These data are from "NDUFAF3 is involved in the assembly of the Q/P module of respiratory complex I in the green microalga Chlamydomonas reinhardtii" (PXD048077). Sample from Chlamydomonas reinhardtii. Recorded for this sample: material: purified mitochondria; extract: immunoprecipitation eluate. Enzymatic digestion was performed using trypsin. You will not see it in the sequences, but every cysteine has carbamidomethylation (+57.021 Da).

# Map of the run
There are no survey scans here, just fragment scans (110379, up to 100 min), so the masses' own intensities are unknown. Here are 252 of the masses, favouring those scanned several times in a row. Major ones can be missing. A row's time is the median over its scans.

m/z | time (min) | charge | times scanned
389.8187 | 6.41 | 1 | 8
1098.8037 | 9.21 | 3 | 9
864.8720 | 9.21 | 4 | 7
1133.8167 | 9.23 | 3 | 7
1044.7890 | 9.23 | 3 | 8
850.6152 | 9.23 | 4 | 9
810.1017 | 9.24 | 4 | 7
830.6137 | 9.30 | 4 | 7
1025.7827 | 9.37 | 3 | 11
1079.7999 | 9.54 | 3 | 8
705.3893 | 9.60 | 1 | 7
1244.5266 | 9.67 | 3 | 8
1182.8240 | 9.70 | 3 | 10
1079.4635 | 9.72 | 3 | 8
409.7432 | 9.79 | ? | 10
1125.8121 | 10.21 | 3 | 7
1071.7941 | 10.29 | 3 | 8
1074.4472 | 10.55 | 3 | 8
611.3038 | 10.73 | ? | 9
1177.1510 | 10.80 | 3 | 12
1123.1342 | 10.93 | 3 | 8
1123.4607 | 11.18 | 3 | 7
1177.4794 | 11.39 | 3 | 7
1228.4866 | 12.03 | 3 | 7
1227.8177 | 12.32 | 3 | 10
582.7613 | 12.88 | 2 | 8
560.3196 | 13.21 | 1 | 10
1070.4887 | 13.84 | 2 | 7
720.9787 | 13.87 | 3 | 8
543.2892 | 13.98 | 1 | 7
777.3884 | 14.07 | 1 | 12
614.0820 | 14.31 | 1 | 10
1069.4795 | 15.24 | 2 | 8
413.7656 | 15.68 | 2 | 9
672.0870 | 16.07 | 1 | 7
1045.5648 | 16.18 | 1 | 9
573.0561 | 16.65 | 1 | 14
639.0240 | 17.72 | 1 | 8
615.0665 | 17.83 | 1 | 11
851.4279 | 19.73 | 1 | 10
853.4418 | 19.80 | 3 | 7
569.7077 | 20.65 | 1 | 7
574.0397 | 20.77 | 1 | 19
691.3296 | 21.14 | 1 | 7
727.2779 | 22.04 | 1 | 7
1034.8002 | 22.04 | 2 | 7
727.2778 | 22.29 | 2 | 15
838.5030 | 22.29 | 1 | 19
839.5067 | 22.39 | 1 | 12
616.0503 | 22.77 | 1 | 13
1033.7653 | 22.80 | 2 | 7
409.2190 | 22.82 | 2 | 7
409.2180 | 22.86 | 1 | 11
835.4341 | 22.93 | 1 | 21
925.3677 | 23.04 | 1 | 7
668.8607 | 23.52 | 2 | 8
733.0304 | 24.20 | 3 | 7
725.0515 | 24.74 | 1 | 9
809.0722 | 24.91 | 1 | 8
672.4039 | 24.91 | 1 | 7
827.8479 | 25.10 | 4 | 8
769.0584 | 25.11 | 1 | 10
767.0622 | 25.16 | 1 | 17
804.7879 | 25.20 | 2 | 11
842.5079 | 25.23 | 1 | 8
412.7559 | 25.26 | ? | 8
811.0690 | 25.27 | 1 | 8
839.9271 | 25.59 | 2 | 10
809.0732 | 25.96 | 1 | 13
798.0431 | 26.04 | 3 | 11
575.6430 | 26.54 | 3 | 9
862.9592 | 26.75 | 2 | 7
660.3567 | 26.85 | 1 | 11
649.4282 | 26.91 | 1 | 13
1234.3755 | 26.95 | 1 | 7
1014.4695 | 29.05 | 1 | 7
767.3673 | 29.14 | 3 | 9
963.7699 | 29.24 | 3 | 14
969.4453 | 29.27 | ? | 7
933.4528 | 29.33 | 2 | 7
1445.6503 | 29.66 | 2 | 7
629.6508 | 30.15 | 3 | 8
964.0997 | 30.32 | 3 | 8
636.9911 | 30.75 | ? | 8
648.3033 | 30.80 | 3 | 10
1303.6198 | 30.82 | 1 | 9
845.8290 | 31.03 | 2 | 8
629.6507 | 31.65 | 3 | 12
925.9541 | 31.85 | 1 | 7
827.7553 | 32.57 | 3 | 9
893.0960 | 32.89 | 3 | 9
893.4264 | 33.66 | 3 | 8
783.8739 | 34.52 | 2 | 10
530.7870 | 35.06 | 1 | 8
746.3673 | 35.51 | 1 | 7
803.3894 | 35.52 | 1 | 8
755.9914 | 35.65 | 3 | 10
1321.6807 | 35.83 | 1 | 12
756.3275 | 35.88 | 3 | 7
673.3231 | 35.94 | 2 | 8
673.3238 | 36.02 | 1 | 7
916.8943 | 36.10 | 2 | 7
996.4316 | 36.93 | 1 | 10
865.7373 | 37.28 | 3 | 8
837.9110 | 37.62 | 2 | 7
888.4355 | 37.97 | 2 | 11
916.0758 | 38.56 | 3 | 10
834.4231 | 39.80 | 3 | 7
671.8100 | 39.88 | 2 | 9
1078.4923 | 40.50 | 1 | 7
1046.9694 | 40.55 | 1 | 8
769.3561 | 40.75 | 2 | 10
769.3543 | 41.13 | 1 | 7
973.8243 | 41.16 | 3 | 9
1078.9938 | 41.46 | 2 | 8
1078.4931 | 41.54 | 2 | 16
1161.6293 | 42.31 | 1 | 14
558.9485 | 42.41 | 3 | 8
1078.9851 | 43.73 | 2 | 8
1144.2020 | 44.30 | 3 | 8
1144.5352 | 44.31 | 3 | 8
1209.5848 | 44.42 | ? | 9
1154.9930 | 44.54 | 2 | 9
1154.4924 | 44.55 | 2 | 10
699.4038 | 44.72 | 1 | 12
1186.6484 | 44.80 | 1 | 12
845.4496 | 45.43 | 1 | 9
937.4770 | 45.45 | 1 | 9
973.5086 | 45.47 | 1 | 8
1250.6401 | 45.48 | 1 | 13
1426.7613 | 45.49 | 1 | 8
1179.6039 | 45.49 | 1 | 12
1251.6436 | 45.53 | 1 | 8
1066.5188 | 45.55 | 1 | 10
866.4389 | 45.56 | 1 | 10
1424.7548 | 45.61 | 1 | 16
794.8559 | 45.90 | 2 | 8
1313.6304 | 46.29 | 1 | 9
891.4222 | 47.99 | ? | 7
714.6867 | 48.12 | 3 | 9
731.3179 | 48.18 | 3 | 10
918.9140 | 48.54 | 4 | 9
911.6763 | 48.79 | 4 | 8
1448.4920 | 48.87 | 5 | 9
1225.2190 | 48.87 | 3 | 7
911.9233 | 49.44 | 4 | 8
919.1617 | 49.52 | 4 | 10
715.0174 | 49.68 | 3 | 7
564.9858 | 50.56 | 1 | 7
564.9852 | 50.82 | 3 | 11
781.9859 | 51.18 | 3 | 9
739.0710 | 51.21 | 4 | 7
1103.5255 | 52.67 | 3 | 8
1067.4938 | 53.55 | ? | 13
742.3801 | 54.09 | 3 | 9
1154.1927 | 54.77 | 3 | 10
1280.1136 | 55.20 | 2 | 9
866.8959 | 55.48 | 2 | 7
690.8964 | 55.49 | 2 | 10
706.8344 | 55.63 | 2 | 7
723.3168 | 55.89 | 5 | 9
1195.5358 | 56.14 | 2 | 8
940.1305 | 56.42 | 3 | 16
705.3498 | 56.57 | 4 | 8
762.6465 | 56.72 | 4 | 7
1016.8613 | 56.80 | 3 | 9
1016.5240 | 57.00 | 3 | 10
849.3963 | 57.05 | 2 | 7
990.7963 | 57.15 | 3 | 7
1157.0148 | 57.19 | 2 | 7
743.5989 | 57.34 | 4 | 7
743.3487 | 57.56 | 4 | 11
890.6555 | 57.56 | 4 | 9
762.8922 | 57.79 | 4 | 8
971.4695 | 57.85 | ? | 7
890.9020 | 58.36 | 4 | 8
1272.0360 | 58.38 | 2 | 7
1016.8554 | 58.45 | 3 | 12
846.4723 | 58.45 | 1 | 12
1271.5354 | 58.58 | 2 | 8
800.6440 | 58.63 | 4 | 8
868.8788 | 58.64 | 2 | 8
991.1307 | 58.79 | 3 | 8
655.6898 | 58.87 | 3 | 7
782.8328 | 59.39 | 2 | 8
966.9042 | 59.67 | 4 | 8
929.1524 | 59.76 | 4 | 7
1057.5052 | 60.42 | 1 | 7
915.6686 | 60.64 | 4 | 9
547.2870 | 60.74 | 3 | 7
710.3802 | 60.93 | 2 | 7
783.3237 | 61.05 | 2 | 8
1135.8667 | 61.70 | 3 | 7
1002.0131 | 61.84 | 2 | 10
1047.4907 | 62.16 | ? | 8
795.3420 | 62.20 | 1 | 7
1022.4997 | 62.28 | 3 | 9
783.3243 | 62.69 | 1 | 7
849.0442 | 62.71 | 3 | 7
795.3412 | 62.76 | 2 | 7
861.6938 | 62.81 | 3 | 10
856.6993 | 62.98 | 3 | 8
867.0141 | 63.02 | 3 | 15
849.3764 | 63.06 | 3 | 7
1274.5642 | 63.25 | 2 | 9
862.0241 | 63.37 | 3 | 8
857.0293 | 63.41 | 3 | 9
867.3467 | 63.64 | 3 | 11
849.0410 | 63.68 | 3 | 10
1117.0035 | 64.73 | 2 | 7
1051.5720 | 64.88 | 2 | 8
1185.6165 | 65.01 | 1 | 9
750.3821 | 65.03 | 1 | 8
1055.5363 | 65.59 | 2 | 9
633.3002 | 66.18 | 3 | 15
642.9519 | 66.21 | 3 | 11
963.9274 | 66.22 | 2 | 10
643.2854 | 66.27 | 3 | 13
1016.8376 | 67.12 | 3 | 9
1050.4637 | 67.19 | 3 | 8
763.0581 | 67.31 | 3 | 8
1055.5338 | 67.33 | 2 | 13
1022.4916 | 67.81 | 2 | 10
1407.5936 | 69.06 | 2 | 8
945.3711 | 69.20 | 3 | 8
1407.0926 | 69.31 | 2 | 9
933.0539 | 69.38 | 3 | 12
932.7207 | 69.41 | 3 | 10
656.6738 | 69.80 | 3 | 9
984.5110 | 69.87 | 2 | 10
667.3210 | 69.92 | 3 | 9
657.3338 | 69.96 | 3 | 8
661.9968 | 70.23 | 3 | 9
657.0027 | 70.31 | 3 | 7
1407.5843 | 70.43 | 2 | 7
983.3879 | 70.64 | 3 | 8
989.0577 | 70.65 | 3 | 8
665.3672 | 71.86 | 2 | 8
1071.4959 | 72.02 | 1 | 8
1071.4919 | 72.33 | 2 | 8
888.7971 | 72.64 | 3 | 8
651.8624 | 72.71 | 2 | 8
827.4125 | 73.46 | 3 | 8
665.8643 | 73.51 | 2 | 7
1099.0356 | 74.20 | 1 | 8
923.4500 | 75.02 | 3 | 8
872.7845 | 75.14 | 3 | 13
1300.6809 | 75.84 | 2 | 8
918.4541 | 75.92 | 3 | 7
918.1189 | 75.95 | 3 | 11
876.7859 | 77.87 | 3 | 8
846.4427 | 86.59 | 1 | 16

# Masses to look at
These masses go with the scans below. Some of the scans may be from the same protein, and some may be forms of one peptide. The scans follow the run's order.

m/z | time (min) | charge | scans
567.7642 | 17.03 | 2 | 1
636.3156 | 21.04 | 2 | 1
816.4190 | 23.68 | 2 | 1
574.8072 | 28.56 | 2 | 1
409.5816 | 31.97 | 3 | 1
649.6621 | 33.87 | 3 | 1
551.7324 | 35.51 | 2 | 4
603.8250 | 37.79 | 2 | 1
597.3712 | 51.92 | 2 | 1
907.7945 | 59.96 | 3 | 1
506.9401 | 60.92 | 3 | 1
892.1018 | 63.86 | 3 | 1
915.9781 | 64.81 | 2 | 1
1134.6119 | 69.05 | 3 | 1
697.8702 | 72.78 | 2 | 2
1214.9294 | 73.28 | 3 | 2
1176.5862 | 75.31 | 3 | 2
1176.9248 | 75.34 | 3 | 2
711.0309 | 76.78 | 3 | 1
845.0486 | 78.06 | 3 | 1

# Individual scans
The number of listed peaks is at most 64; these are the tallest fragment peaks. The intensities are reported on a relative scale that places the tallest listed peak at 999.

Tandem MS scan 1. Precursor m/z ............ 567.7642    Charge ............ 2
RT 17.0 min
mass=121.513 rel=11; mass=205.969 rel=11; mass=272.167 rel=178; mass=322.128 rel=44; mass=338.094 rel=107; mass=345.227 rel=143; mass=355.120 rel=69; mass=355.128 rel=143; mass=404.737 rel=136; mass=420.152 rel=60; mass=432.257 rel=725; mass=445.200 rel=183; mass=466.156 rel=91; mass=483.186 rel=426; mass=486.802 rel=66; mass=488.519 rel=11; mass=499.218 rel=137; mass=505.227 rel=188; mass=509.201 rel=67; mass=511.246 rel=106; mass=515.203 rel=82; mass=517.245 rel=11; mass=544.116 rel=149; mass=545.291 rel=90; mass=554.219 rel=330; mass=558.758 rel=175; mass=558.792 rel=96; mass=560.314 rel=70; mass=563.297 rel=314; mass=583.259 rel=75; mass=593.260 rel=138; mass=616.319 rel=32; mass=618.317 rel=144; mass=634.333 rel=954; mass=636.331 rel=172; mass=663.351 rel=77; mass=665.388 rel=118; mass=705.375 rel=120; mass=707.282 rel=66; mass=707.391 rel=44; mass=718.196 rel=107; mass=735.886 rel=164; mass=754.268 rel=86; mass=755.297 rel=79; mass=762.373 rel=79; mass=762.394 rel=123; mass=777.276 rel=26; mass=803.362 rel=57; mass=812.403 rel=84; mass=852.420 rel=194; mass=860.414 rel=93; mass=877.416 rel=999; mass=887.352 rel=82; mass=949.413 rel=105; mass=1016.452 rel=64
Sequences that fit:
* EQDGAAMSLGR: near certain
Protein: formate C-acetyltransferase (pfl, Q1RS83)
Annotated peaks:
y3	345.227
b3-H2O	355.128
y4	432.257
b5-H2O	483.186
y5-H2O	545.291
b6-H2O	554.219
prec-H2O++	558.758
y5	563.297
y6-H2O	616.319
y6	634.333
y7	705.375
y8	762.394
y9	877.416

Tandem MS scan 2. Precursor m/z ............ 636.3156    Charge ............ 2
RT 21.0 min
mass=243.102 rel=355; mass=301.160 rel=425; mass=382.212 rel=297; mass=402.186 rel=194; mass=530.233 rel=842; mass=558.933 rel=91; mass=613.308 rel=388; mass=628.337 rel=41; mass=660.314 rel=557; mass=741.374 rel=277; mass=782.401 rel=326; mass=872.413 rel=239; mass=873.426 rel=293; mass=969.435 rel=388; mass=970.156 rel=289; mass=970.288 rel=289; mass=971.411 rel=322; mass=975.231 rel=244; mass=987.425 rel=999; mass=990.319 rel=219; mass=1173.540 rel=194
Sequences that fit:
* VGKDMQYFGAR: near certain
Protein: formate C-acetyltransferase (pfl, Q1RS83)
Annotated peaks:
b4-H2O	382.212
y5	613.308
y6	741.374
y7	872.413
b8	969.435
y8	987.425

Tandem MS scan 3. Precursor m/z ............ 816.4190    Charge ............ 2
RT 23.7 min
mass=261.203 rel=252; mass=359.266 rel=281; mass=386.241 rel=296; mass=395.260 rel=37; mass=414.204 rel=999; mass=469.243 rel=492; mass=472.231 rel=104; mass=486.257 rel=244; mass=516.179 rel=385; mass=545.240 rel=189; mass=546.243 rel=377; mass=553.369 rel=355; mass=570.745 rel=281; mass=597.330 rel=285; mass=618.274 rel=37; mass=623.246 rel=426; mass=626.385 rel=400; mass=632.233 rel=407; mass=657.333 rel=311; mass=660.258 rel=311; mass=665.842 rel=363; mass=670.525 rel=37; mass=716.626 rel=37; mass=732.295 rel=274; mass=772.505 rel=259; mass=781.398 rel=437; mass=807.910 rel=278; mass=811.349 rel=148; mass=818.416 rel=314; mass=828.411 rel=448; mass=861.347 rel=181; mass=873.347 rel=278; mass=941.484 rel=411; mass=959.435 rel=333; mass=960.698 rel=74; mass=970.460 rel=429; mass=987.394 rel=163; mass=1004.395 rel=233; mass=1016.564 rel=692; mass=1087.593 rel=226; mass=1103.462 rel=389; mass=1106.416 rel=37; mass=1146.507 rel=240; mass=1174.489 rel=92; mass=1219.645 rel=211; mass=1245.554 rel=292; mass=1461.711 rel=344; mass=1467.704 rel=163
Sequences that fit:
* AVDQMADEKGEVVIK: near certain
Protein: Succinate--CoA ligase [ADP-forming] subunit beta, mitochondrial (CHLRE_17g703700v5, A8IQ05)
Annotated peaks:
y3	359.266
b4	414.204
b5	545.240
y6-H2O	626.385
y7	772.505
prec-NH3++	807.910
y9	1016.564
y10	1087.593
a11	1146.507
b11	1174.489
y13	1461.711
b14-H2O	1467.704

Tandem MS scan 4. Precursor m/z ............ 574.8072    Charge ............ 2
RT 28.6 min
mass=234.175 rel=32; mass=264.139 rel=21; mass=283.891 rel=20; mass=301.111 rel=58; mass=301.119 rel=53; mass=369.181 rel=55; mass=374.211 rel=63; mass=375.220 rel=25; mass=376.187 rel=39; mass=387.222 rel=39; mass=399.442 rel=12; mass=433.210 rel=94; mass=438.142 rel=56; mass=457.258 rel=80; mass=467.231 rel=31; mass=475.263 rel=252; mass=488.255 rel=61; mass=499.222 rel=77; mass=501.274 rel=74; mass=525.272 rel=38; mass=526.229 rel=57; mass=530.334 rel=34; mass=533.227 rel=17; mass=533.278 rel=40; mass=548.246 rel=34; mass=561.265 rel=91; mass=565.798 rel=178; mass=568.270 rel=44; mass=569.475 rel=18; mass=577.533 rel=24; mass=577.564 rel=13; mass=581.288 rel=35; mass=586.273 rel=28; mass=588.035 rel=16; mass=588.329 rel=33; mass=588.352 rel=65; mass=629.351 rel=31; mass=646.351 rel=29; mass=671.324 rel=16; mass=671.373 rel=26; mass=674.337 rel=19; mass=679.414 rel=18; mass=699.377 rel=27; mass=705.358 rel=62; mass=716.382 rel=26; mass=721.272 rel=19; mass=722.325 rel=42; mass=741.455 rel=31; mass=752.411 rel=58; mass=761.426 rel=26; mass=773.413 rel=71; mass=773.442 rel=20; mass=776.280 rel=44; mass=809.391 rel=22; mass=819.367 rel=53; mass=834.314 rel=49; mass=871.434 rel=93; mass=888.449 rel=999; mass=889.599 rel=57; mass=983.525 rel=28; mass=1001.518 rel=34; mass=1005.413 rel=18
Sequences that fit:
* FLN[Deamidated]GQITAAGR: near certain
Protein: NAD(P) transhydrogenase, mitochondrial (CHLRE_01g054500v5, A8JCP5)
Annotated peaks:
y4	374.211
b3	376.187
y8++	387.222
b4	433.210
y5-H2O	457.258
y5	475.263
y10++	501.274
b5	561.265
prec-H2O++	565.798
y6	588.352
y7-NH3	699.377
y8	773.413
y9-NH3	871.434
y9	888.449
y10-H2O	983.525
y10	1001.518

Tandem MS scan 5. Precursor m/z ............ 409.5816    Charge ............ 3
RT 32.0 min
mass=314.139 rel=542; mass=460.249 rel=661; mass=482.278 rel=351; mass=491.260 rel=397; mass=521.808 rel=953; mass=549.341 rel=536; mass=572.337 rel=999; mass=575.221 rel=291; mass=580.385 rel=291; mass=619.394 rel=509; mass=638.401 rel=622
Sequences that fit:
* AIKPLGGVNMVK: very likely
Protein: formate C-acetyltransferase (pfl, Q1RS83)
Annotated peaks:
b10-H2O++	482.278
y4	491.260
y10++	521.808
b6	580.385
b7-H2O	619.394

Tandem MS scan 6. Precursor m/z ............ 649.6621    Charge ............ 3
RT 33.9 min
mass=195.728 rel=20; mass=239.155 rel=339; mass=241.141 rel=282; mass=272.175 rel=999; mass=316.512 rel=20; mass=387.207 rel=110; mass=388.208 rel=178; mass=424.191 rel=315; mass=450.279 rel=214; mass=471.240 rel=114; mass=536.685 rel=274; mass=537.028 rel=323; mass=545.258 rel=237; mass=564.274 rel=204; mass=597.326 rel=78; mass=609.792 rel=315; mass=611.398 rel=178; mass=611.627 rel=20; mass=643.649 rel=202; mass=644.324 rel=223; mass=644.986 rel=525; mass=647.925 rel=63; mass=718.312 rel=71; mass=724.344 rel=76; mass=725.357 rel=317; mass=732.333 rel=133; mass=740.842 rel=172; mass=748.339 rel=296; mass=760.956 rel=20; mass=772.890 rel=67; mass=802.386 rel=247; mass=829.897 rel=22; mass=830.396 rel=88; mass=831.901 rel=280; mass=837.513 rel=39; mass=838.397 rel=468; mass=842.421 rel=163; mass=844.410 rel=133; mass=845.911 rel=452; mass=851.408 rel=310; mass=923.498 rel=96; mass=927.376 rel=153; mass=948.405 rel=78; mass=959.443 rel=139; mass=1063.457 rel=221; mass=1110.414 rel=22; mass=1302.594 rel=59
Sequences that fit:
* QKPIFDMKDESQIDPR: very likely
Protein: Succinate--CoA ligase [ADP-forming] subunit beta, mitochondrial (CHLRE_17g703700v5, A8IQ05)
Annotated peaks:
b2-H2O	239.155
y2	272.175
b4-NH3	450.279
y14+++	564.274
y10++	609.792
prec-H2O+++	643.649
b12++	724.344
y12-NH3++	732.333
y12++	740.842
b14-NH3++	829.897
b14++	838.397
b7-H2O	842.421
y7	844.410
y14++	845.911
y8	959.443
b11-NH3	1302.594

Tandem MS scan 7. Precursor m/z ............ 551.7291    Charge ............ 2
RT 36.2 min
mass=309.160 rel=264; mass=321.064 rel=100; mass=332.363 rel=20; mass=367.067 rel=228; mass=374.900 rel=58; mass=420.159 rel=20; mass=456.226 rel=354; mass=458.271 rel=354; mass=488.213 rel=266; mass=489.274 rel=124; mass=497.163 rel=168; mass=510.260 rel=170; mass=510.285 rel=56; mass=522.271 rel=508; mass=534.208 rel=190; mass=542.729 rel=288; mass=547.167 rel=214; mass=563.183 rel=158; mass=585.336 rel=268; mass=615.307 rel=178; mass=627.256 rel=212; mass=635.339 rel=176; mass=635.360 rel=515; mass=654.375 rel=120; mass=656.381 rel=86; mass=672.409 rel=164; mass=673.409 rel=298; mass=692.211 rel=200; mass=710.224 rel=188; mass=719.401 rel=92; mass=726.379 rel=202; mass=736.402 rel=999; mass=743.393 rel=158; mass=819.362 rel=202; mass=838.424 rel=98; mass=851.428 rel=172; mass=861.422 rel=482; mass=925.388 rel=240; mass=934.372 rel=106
Sequences that fit: no reliable match

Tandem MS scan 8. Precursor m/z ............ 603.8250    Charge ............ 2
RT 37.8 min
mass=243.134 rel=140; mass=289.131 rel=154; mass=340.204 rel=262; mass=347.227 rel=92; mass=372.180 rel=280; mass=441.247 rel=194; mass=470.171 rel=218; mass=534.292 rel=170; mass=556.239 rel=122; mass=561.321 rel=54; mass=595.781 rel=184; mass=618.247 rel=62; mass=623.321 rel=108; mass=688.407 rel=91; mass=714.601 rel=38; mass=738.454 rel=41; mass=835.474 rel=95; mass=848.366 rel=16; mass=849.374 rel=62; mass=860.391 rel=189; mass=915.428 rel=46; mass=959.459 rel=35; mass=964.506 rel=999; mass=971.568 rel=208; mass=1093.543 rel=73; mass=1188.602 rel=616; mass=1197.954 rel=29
Sequences that fit:
* LEEFNNLVTK: near certain
Protein: Uncharacterized protein (CHLRE_16g680000v5, A8J3U9)
Annotated peaks:
b2	243.134
y3	347.227
b3	372.180
int(NNLV)	441.247
y6	688.407
y7	835.474
y8	964.506
y9	1093.543

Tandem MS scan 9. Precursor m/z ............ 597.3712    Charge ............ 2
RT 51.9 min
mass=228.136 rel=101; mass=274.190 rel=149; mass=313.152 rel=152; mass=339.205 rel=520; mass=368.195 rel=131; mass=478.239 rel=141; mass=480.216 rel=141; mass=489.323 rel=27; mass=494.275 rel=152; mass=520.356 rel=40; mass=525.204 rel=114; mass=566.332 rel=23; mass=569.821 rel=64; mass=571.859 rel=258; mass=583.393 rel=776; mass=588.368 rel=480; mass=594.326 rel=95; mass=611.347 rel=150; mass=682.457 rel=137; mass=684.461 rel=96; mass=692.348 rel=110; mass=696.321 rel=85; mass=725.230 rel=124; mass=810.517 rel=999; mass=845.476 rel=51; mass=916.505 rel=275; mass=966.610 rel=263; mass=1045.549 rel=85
Sequences that fit:
* QVGVQVPLVVR: near certain
Protein: Succinate--CoA ligase [ADP-forming] subunit beta, mitochondrial (CHLRE_17g703700v5, A8IQ05)
Annotated peaks:
b2	228.136
y2	274.190
b5-H2O	494.275
y5	583.393
prec-H2O++	588.368
b6-NH3	594.326
b6	611.347
y6	682.457
y7	810.517
y9	966.610

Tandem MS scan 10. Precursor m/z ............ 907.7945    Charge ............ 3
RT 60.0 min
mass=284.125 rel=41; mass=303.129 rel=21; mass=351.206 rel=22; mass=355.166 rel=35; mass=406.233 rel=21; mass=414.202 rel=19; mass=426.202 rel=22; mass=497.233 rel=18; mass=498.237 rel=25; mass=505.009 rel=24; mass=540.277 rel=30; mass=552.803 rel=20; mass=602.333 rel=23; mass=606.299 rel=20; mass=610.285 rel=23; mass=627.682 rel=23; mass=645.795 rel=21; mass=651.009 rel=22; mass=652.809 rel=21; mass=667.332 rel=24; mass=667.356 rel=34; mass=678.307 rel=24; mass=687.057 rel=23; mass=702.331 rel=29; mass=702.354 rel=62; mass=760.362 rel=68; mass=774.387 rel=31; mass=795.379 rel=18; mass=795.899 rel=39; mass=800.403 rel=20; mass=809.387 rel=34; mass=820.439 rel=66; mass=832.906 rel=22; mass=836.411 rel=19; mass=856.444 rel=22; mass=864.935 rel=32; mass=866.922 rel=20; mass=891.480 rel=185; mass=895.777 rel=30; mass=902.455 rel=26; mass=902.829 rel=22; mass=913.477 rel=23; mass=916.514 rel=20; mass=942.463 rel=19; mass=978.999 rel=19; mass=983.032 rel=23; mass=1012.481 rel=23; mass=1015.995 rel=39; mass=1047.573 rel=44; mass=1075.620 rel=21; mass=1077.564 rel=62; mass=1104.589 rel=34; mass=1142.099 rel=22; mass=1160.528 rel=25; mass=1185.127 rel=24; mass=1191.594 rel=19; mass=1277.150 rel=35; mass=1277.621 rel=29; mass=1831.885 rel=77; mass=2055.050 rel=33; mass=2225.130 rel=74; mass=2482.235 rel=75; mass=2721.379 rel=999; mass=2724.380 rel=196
Sequences that fit:
* APADAAAVAGTHQEIDVGGVAEALTTASK: near certain
Protein: NAD(P) transhydrogenase, mitochondrial (CHLRE_01g054500v5, A8JCP5)
Annotated peaks:
int(PAD)	284.125
b4	355.166
y4	406.233
b5	426.202
b6	497.233
y12++	552.803
y13++	602.333
b14++	645.795
b8	667.332
b15++	702.354
b17-H2O++	800.403
b17++	809.387
y8	820.439
y17-NH3++	836.411
y9	891.480
y18++	913.477
b21-H2O++	942.463
b22++	1015.995
y11	1047.573
y22++	1077.564
y12	1104.589
y27++	1277.150
y21	2055.050
y23	2225.130
y26	2482.235
prec	2721.379

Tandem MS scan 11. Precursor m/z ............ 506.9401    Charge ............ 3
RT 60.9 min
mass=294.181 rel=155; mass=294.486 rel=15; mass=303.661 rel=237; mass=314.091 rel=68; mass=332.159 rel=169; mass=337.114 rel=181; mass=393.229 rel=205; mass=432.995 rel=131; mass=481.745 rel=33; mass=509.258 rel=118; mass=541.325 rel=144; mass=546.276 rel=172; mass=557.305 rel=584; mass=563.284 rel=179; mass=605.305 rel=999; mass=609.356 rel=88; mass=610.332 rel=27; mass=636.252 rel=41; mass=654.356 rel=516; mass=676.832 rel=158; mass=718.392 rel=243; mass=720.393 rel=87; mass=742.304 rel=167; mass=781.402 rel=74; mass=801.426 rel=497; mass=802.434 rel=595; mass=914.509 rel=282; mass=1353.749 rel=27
Sequences that fit:
* RLATDPFLPDAFR: very likely
Protein: Uncharacterized protein (CHLRE_16g680000v5, A8J3U9)
Annotated peaks:
y3	393.229
b5	557.305
y5	605.305
b6	654.356
y6	718.392
b7	801.426
b8	914.509

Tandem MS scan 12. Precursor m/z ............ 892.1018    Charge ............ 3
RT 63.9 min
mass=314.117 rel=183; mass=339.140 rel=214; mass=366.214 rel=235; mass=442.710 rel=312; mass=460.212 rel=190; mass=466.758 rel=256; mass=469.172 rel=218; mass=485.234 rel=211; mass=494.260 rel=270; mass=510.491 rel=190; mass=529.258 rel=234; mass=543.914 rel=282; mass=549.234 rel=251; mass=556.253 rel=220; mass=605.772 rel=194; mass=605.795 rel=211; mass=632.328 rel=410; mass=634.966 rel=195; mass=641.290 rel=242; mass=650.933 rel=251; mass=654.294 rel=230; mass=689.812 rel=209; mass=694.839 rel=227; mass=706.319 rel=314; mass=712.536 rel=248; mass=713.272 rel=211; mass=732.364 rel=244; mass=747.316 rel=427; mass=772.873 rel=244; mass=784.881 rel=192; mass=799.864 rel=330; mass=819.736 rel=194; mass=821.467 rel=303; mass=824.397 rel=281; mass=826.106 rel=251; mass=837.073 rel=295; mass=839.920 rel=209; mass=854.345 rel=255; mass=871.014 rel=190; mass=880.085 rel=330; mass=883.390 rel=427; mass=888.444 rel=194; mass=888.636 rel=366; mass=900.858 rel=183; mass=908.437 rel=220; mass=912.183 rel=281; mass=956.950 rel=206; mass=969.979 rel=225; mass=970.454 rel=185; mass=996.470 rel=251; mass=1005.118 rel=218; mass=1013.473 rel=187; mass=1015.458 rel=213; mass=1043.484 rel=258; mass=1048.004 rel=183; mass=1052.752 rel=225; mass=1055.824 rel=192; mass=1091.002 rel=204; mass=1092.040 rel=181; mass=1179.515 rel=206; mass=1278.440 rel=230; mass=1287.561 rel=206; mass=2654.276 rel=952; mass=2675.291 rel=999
Sequences that fit:
* MHGGAPANFLDVGGSANEQQVVEAFK as its M+1 isotope: long shot
Protein: Succinate--CoA ligase [ADP-forming] subunit beta, mitochondrial (CHLRE_17g703700v5, A8IQ05), if the peptide is right
Annotated peaks:
y4	494.260
b11++	556.253
b12++	605.795
b14-NH3++	654.294
y13-H2O++	694.839
b15++	706.319
y14++	732.364
b9	883.390
b10	996.470

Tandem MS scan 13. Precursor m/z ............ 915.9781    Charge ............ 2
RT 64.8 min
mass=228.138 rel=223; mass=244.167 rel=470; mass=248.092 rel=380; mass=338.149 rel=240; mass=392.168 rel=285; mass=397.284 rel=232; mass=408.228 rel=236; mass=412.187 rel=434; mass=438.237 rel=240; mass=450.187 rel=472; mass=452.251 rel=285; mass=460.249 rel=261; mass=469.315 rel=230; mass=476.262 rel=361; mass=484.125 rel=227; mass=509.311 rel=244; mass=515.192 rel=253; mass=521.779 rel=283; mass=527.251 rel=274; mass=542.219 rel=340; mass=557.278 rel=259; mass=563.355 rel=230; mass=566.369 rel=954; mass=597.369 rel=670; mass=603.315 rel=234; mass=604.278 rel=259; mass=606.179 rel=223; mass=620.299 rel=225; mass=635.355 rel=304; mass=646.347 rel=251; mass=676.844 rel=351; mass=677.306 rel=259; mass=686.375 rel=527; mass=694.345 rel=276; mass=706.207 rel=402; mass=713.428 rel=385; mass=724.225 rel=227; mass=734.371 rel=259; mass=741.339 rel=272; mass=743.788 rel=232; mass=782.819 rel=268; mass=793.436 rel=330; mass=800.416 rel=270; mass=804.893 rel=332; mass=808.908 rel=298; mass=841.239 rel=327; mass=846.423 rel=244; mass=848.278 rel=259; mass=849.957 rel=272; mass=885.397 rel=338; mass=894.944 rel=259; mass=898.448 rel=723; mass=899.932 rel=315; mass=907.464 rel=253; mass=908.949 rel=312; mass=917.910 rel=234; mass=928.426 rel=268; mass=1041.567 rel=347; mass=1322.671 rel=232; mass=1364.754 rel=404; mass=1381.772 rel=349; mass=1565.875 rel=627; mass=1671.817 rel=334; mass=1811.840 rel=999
Sequences that fit:
* TIDDLKNQILNLTTDN: near certain
Annotated peaks:
y2	248.092
y4	450.187
y6	677.306
b6	686.375
b7	800.416
y14++	808.908
b15++	849.957
prec-NH3++	907.464
b9	1041.567
b12-NH3	1364.754
b12	1381.772
b14-H2O	1565.875

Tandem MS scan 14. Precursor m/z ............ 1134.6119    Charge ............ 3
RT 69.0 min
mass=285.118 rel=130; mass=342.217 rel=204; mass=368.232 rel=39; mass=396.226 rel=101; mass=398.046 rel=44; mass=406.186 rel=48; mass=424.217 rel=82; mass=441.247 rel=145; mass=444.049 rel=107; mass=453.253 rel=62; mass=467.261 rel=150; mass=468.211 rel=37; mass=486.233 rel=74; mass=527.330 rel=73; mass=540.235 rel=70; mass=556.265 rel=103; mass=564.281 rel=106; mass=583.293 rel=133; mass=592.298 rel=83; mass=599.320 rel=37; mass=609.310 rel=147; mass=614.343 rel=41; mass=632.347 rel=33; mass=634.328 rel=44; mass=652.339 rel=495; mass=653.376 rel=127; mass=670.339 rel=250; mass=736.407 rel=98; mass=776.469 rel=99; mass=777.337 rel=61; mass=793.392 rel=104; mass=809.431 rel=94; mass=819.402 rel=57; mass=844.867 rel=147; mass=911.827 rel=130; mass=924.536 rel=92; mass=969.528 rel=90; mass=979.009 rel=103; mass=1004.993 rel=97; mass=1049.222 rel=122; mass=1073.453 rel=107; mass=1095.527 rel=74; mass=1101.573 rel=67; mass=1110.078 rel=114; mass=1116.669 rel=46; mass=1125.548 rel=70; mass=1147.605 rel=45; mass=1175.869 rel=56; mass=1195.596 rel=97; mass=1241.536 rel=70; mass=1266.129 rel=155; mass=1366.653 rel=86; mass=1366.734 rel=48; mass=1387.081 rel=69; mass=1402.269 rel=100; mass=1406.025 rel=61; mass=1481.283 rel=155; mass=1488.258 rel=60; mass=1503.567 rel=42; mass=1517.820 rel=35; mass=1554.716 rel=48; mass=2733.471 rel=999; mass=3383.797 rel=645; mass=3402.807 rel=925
Sequences that fit:
* ANALAGTAPGTSTSGPAEPIKDPIPYANLVVGVPR: toss-up
Protein: NAD(P) transhydrogenase, mitochondrial (CHLRE_01g054500v5, A8JCP5), if the peptide is right
Annotated peaks:
b5-NH3	424.217
b5	441.247
y5	527.330
b7	599.320
b8-H2O	652.339
b8	670.339
y17++	924.536
b13-H2O	1095.527
b27-H2O++	1266.129
y27++	1366.734
y28++	1402.269
y30++	1481.283
b18	1554.716

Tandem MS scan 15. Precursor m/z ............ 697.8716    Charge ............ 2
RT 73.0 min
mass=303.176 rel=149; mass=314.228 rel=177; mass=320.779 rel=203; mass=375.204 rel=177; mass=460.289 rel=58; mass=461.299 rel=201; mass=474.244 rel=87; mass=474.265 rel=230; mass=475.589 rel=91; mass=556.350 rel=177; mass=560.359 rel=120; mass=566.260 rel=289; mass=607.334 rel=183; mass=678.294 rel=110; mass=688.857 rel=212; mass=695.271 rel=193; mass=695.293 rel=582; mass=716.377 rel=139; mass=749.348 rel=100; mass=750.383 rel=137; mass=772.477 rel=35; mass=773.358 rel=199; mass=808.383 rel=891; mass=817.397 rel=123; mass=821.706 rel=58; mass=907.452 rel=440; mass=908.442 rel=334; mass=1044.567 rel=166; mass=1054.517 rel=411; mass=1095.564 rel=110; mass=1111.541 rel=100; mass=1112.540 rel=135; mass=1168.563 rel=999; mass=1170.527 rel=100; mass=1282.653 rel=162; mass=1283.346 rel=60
Sequences that fit:
* LLGGFVLEFEDR: near certain
Protein: Uncharacterized protein (CHLRE_16g680000v5, A8J3U9)
Annotated peaks:
int(LGGF)	375.204
y4	566.260
prec-H2O++	688.857
y5	695.293
y6	808.383
y7	907.452
y8	1054.517
y9	1111.541
y9 M+1	1112.540
y10	1168.563

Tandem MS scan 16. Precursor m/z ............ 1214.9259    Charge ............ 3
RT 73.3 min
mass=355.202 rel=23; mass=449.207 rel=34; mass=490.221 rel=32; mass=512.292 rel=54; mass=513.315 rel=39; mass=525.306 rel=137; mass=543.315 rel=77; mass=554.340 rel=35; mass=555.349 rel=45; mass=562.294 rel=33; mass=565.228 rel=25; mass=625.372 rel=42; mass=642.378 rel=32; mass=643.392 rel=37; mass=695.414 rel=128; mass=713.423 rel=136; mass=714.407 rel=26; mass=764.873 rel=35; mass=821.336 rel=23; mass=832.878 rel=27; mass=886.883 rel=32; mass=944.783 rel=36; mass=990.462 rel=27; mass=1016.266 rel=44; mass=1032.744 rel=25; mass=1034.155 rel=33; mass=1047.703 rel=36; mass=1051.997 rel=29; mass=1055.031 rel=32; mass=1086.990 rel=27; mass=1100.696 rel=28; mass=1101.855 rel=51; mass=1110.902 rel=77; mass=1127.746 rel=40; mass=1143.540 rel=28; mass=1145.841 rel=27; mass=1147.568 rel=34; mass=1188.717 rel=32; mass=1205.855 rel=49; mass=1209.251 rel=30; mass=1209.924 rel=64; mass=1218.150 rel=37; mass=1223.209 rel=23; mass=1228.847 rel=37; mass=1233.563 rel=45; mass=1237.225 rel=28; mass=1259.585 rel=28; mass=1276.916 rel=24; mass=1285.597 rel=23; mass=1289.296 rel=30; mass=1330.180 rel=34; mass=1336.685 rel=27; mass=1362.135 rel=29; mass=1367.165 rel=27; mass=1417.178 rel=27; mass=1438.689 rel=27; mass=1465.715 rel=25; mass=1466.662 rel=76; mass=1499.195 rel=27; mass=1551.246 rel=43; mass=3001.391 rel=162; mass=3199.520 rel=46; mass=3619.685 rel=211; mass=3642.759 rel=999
Sequences that fit:
* ISAATVVAPSDLFSLNDETGELERAEDWEPPAGR: toss-up
Protein: Flagellar radial spoke protein 4 (RSP4, Q01656), if the peptide is right
Annotated peaks:
b6-H2O	525.306
b6	543.315
b7	642.378
b8-H2O	695.414
b8	713.423
prec-NH3+++	1209.251
y22++	1259.585
y27	3001.391
y29	3199.520
prec	3642.759

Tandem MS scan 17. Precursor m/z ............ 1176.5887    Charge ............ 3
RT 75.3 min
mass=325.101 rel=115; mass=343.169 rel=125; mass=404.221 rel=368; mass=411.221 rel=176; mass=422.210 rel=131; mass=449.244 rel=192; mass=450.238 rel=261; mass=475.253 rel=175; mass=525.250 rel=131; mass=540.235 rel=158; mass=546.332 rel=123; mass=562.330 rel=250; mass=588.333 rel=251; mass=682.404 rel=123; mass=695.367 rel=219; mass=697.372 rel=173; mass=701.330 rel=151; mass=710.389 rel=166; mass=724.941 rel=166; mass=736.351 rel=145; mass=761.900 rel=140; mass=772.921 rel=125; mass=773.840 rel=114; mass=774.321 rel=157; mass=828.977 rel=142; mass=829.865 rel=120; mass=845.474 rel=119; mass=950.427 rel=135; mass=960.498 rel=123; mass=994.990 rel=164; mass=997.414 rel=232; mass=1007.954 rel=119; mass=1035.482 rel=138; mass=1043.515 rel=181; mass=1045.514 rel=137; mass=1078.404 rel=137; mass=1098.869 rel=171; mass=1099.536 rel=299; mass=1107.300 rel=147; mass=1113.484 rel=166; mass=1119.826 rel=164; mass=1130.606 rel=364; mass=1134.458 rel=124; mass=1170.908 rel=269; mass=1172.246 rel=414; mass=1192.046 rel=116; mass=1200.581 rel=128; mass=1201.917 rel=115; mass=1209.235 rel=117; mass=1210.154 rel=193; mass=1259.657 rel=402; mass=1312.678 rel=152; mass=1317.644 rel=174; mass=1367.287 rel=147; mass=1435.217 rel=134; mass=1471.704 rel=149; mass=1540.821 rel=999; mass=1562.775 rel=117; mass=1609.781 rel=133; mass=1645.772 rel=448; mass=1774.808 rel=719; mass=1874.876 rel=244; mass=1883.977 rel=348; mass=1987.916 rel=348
Sequences that fit:
* ALYTLFDKSDCTMVEVNPLAEGLDGSLIAADAK: very likely
Protein: Succinate--CoA ligase [ADP-forming] subunit beta, mitochondrial (CHLRE_17g703700v5, A8IQ05)
Annotated peaks:
y4	404.221
b4	449.244
y5	475.253
b5	562.330
y6	588.333
y16-H2O++	761.900
b13++	773.840
y9	845.474
y10	960.498
b19++	1099.536
y12	1130.606
prec-NH3+++	1170.908
y13	1259.657
y14-H2O	1312.678
y16	1540.821
b29++	1562.775
b14	1645.772
b15	1774.808
b17	1987.916

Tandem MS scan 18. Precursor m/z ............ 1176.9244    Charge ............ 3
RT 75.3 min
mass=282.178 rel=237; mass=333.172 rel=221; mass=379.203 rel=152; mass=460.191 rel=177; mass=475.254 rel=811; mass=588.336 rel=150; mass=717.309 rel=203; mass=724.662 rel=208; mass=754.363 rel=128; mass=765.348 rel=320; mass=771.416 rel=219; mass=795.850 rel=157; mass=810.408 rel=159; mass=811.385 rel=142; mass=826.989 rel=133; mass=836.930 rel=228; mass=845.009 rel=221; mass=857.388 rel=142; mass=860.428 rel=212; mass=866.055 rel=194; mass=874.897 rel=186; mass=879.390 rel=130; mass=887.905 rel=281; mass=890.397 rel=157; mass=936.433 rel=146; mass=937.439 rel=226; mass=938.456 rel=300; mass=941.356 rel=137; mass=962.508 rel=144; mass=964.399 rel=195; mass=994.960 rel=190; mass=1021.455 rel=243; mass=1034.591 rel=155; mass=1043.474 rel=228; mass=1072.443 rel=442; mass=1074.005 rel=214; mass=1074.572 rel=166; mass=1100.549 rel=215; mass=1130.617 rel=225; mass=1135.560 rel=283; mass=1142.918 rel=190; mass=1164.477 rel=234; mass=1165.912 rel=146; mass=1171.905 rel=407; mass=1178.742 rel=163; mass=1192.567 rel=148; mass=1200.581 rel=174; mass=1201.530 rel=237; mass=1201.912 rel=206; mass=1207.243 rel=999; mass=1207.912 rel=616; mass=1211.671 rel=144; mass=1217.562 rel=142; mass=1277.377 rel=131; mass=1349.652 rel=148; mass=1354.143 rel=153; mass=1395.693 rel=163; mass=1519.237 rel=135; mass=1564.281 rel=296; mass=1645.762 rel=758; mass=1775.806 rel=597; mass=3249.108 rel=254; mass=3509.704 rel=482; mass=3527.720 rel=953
Sequences that fit:
* ALYTLFDKSDCTMVEVN[Deamidated]PLAEGLDGSLIAADAK: toss-up
* ALYTLFDKSDCTMVEVNPLAEGLDGSLIAADAK as its M+1 isotope: long shot
Protein: Succinate--CoA ligase [ADP-forming] subunit beta, mitochondrial (CHLRE_17g703700v5, A8IQ05), if the peptide is right
Annotated peaks, assuming the first:
y3	333.172
y5	475.254
y6	588.336
b13-NH3++	765.348
y8-NH3	771.416
b15-NH3++	879.390
b15++	887.905
b16++	937.439
b17++	994.960
b18++	1043.474
y12	1130.617
b20++	1135.560
b28-NH3++	1519.237
b14	1645.762

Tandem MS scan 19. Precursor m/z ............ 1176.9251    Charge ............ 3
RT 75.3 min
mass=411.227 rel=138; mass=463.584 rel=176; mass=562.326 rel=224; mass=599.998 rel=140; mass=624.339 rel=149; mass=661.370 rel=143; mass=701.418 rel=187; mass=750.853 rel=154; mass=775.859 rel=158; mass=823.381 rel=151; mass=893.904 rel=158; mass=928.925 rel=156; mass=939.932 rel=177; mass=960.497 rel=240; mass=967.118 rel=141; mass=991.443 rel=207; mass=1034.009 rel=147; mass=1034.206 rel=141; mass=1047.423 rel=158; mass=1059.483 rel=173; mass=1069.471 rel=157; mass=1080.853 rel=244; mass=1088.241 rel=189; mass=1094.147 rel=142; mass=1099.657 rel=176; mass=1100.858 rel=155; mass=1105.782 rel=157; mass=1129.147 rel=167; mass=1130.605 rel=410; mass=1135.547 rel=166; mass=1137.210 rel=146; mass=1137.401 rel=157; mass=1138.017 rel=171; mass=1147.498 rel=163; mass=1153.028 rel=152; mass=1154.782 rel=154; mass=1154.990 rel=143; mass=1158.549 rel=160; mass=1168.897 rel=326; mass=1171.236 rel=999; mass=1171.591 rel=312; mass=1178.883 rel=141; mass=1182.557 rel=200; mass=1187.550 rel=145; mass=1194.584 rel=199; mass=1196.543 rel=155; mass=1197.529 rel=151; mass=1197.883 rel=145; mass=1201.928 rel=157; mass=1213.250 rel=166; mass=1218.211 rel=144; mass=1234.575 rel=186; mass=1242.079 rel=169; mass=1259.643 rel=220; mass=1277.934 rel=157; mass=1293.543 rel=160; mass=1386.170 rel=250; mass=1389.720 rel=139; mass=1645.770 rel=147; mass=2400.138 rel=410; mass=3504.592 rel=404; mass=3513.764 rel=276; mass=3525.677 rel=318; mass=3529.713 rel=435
Sequences that fit:
* ALYTLFDKSDCTMVEVNPLAEGLDGSLIAADAK as its M+1 isotope: toss-up
* ALYTLFDKSDCTMVEVN[Deamidated]PLAEGLDGSLIAADAK: long shot
Protein: Succinate--CoA ligase [ADP-forming] subunit beta, mitochondrial (CHLRE_17g703700v5, A8IQ05), if the peptide is right
Annotated peaks, assuming the first:
b5	562.326
y7	701.418
b14++	823.381
b16-NH3++	928.925
y10	960.497
y12	1130.605
y13	1259.643
b14	1645.770

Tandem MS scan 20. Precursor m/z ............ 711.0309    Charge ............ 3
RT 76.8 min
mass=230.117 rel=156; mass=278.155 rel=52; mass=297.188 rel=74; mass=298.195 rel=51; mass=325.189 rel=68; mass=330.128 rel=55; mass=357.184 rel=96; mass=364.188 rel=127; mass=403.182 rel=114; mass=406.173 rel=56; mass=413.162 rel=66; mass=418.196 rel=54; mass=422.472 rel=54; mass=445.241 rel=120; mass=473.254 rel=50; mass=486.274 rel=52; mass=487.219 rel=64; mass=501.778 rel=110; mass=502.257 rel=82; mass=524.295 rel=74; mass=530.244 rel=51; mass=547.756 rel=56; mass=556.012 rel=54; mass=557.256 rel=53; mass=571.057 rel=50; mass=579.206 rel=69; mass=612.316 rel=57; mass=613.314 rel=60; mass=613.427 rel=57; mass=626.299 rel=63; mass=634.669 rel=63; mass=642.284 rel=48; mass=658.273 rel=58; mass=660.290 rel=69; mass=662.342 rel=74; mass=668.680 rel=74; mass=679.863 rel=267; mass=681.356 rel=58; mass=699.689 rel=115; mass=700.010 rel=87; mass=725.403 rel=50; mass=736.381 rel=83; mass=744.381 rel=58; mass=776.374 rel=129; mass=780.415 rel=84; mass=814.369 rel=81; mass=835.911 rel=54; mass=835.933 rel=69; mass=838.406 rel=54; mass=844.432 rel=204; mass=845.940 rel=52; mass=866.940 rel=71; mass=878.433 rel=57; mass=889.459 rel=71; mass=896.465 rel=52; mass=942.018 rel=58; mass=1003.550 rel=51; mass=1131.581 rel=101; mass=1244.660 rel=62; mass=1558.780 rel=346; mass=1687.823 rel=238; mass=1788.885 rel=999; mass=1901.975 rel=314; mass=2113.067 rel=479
Sequences that fit:
* AGTITEAEVQELIDHFVMK: near certain
Protein: formate C-acetyltransferase (pfl, Q1RS83)
Annotated peaks:
b3	230.117
y2	278.155
b4-H2O	325.189
int(EAE)	330.128
y7++	445.241
y8++	501.778
y4	524.295
y11++	679.863
y12++	744.381
y6	776.374
y14-NH3++	835.911
y14++	844.432
y7	889.459
y9	1131.581
y13	1558.780
y14	1687.823
y15	1788.885
y16	1901.975

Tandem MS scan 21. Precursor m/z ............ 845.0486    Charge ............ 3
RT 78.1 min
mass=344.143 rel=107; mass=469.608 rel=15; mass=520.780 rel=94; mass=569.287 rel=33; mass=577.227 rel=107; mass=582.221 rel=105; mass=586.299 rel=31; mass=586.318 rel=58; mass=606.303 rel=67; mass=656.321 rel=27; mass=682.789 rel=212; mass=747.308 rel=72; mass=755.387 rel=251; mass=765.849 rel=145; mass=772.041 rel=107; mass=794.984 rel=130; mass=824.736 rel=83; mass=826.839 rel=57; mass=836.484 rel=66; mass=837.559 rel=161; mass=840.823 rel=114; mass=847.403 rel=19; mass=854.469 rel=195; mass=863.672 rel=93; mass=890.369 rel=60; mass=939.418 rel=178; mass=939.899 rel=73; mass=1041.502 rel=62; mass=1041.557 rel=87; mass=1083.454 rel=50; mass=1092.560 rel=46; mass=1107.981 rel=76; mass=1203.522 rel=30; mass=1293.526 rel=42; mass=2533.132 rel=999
Sequences that fit:
* YGN[Deamidated]DDDRVDEIAEWVVSTFSSK: likely
Protein: formate C-acetyltransferase (pfl, Q1RS83), if the peptide is right
Annotated peaks:
y9++	520.780
y5	569.287
b10-NH3++	582.221
y6	656.321
b12++	682.789
b13++	747.308
y7	755.387
y8	854.469
b16++	939.418
b11	1293.526
prec	2533.132

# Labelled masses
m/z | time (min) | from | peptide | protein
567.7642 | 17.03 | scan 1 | EQDGAAMSLGR | pfl
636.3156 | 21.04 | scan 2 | VGKDMQYFGAR | pfl
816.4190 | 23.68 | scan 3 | AVDQMADEKGEVVIK | Succinate--CoA ligase [ADP-forming] subunit beta, mitochondrial (A8IQ05)
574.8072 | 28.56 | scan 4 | FLN[Deamidated]GQITAAGR | NAD(P) transhydrogenase, mitochondrial (A8JCP5)
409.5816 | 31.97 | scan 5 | AIKPLGGVNMVK | pfl
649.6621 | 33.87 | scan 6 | QKPIFDMKDESQIDPR | Succinate--CoA ligase [ADP-forming] subunit beta, mitochondrial (A8IQ05)
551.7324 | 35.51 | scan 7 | unlabelled | -
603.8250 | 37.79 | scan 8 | LEEFNNLVTK | Uncharacterized protein (A8J3U9)
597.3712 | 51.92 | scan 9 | QVGVQVPLVVR | Succinate--CoA ligase [ADP-forming] subunit beta, mitochondrial (A8IQ05)
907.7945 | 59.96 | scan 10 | APADAAAVAGTHQEIDVGGVAEALTTASK | NAD(P) transhydrogenase, mitochondrial (A8JCP5)
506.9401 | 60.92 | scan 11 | RLATDPFLPDAFR | Uncharacterized protein (A8J3U9)
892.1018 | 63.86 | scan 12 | MHGGAPANFLDVGGSANEQQVVEAFK as its M+1 isotope (only a guess) | Succinate--CoA ligase [ADP-forming] subunit beta, mitochondrial (A8IQ05), if the peptide is right
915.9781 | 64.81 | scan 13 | TIDDLKNQILNLTTDN | -
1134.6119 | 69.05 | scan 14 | ANALAGTAPGTSTSGPAEPIKDPIPYANLVVGVPR (uncertain) | NAD(P) transhydrogenase, mitochondrial (A8JCP5), if the peptide is right
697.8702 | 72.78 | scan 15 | LLGGFVLEFEDR | Uncharacterized protein (A8J3U9)
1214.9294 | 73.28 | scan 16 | ISAATVVAPSDLFSLNDETGELERAEDWEPPAGR (uncertain) | RSP4, if the peptide is right
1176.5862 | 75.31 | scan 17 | ALYTLFDKSDCTMVEVNPLAEGLDGSLIAADAK | Succinate--CoA ligase [ADP-forming] subunit beta, mitochondrial (A8IQ05)
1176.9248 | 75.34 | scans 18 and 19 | ALYTLFDKSDCTMVEVNPLAEGLDGSLIAADAK as its M+1 isotope (only a guess) | Succinate--CoA ligase [ADP-forming] subunit beta, mitochondrial (A8IQ05), if the peptide is right
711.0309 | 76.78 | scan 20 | AGTITEAEVQELIDHFVMK | pfl
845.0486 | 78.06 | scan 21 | YGN[Deamidated]DDDRVDEIAEWVVSTFSSK (uncertain) | pfl, if the peptide is right

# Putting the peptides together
- Scans 1, 2, 5 and 20: 4 peptides of formate C-acetyltransferase (pfl, Q1RS83). These scans cover residues 208-219, 364-374, 389-407 and 520-530 of its 852 residues. Scan 21 may belong here too.
- Scans 3, 6, 9 and 17: 4 peptides of Succinate--CoA ligase [ADP-forming] subunit beta, mitochondrial (CHLRE_17g703700v5, A8IQ05). These scans cover residues 62-76, 218-250, 261-276 and 373-383 of its 421 residues. Scans 12, 18 and 19 may belong here too.
- Scans 4 and 10: 2 peptides of NAD(P) transhydrogenase, mitochondrial (CHLRE_01g054500v5, A8JCP5). These scans cover residues 222-232 and 904-932 of its 1094 residues. Scan 14 may belong here too.
- Scans 8, 11 and 15: 3 peptides of Uncharacterized protein (CHLRE_16g680000v5, A8J3U9). These scans cover residues 92-104, 197-208 and 218-227 of its 233 residues.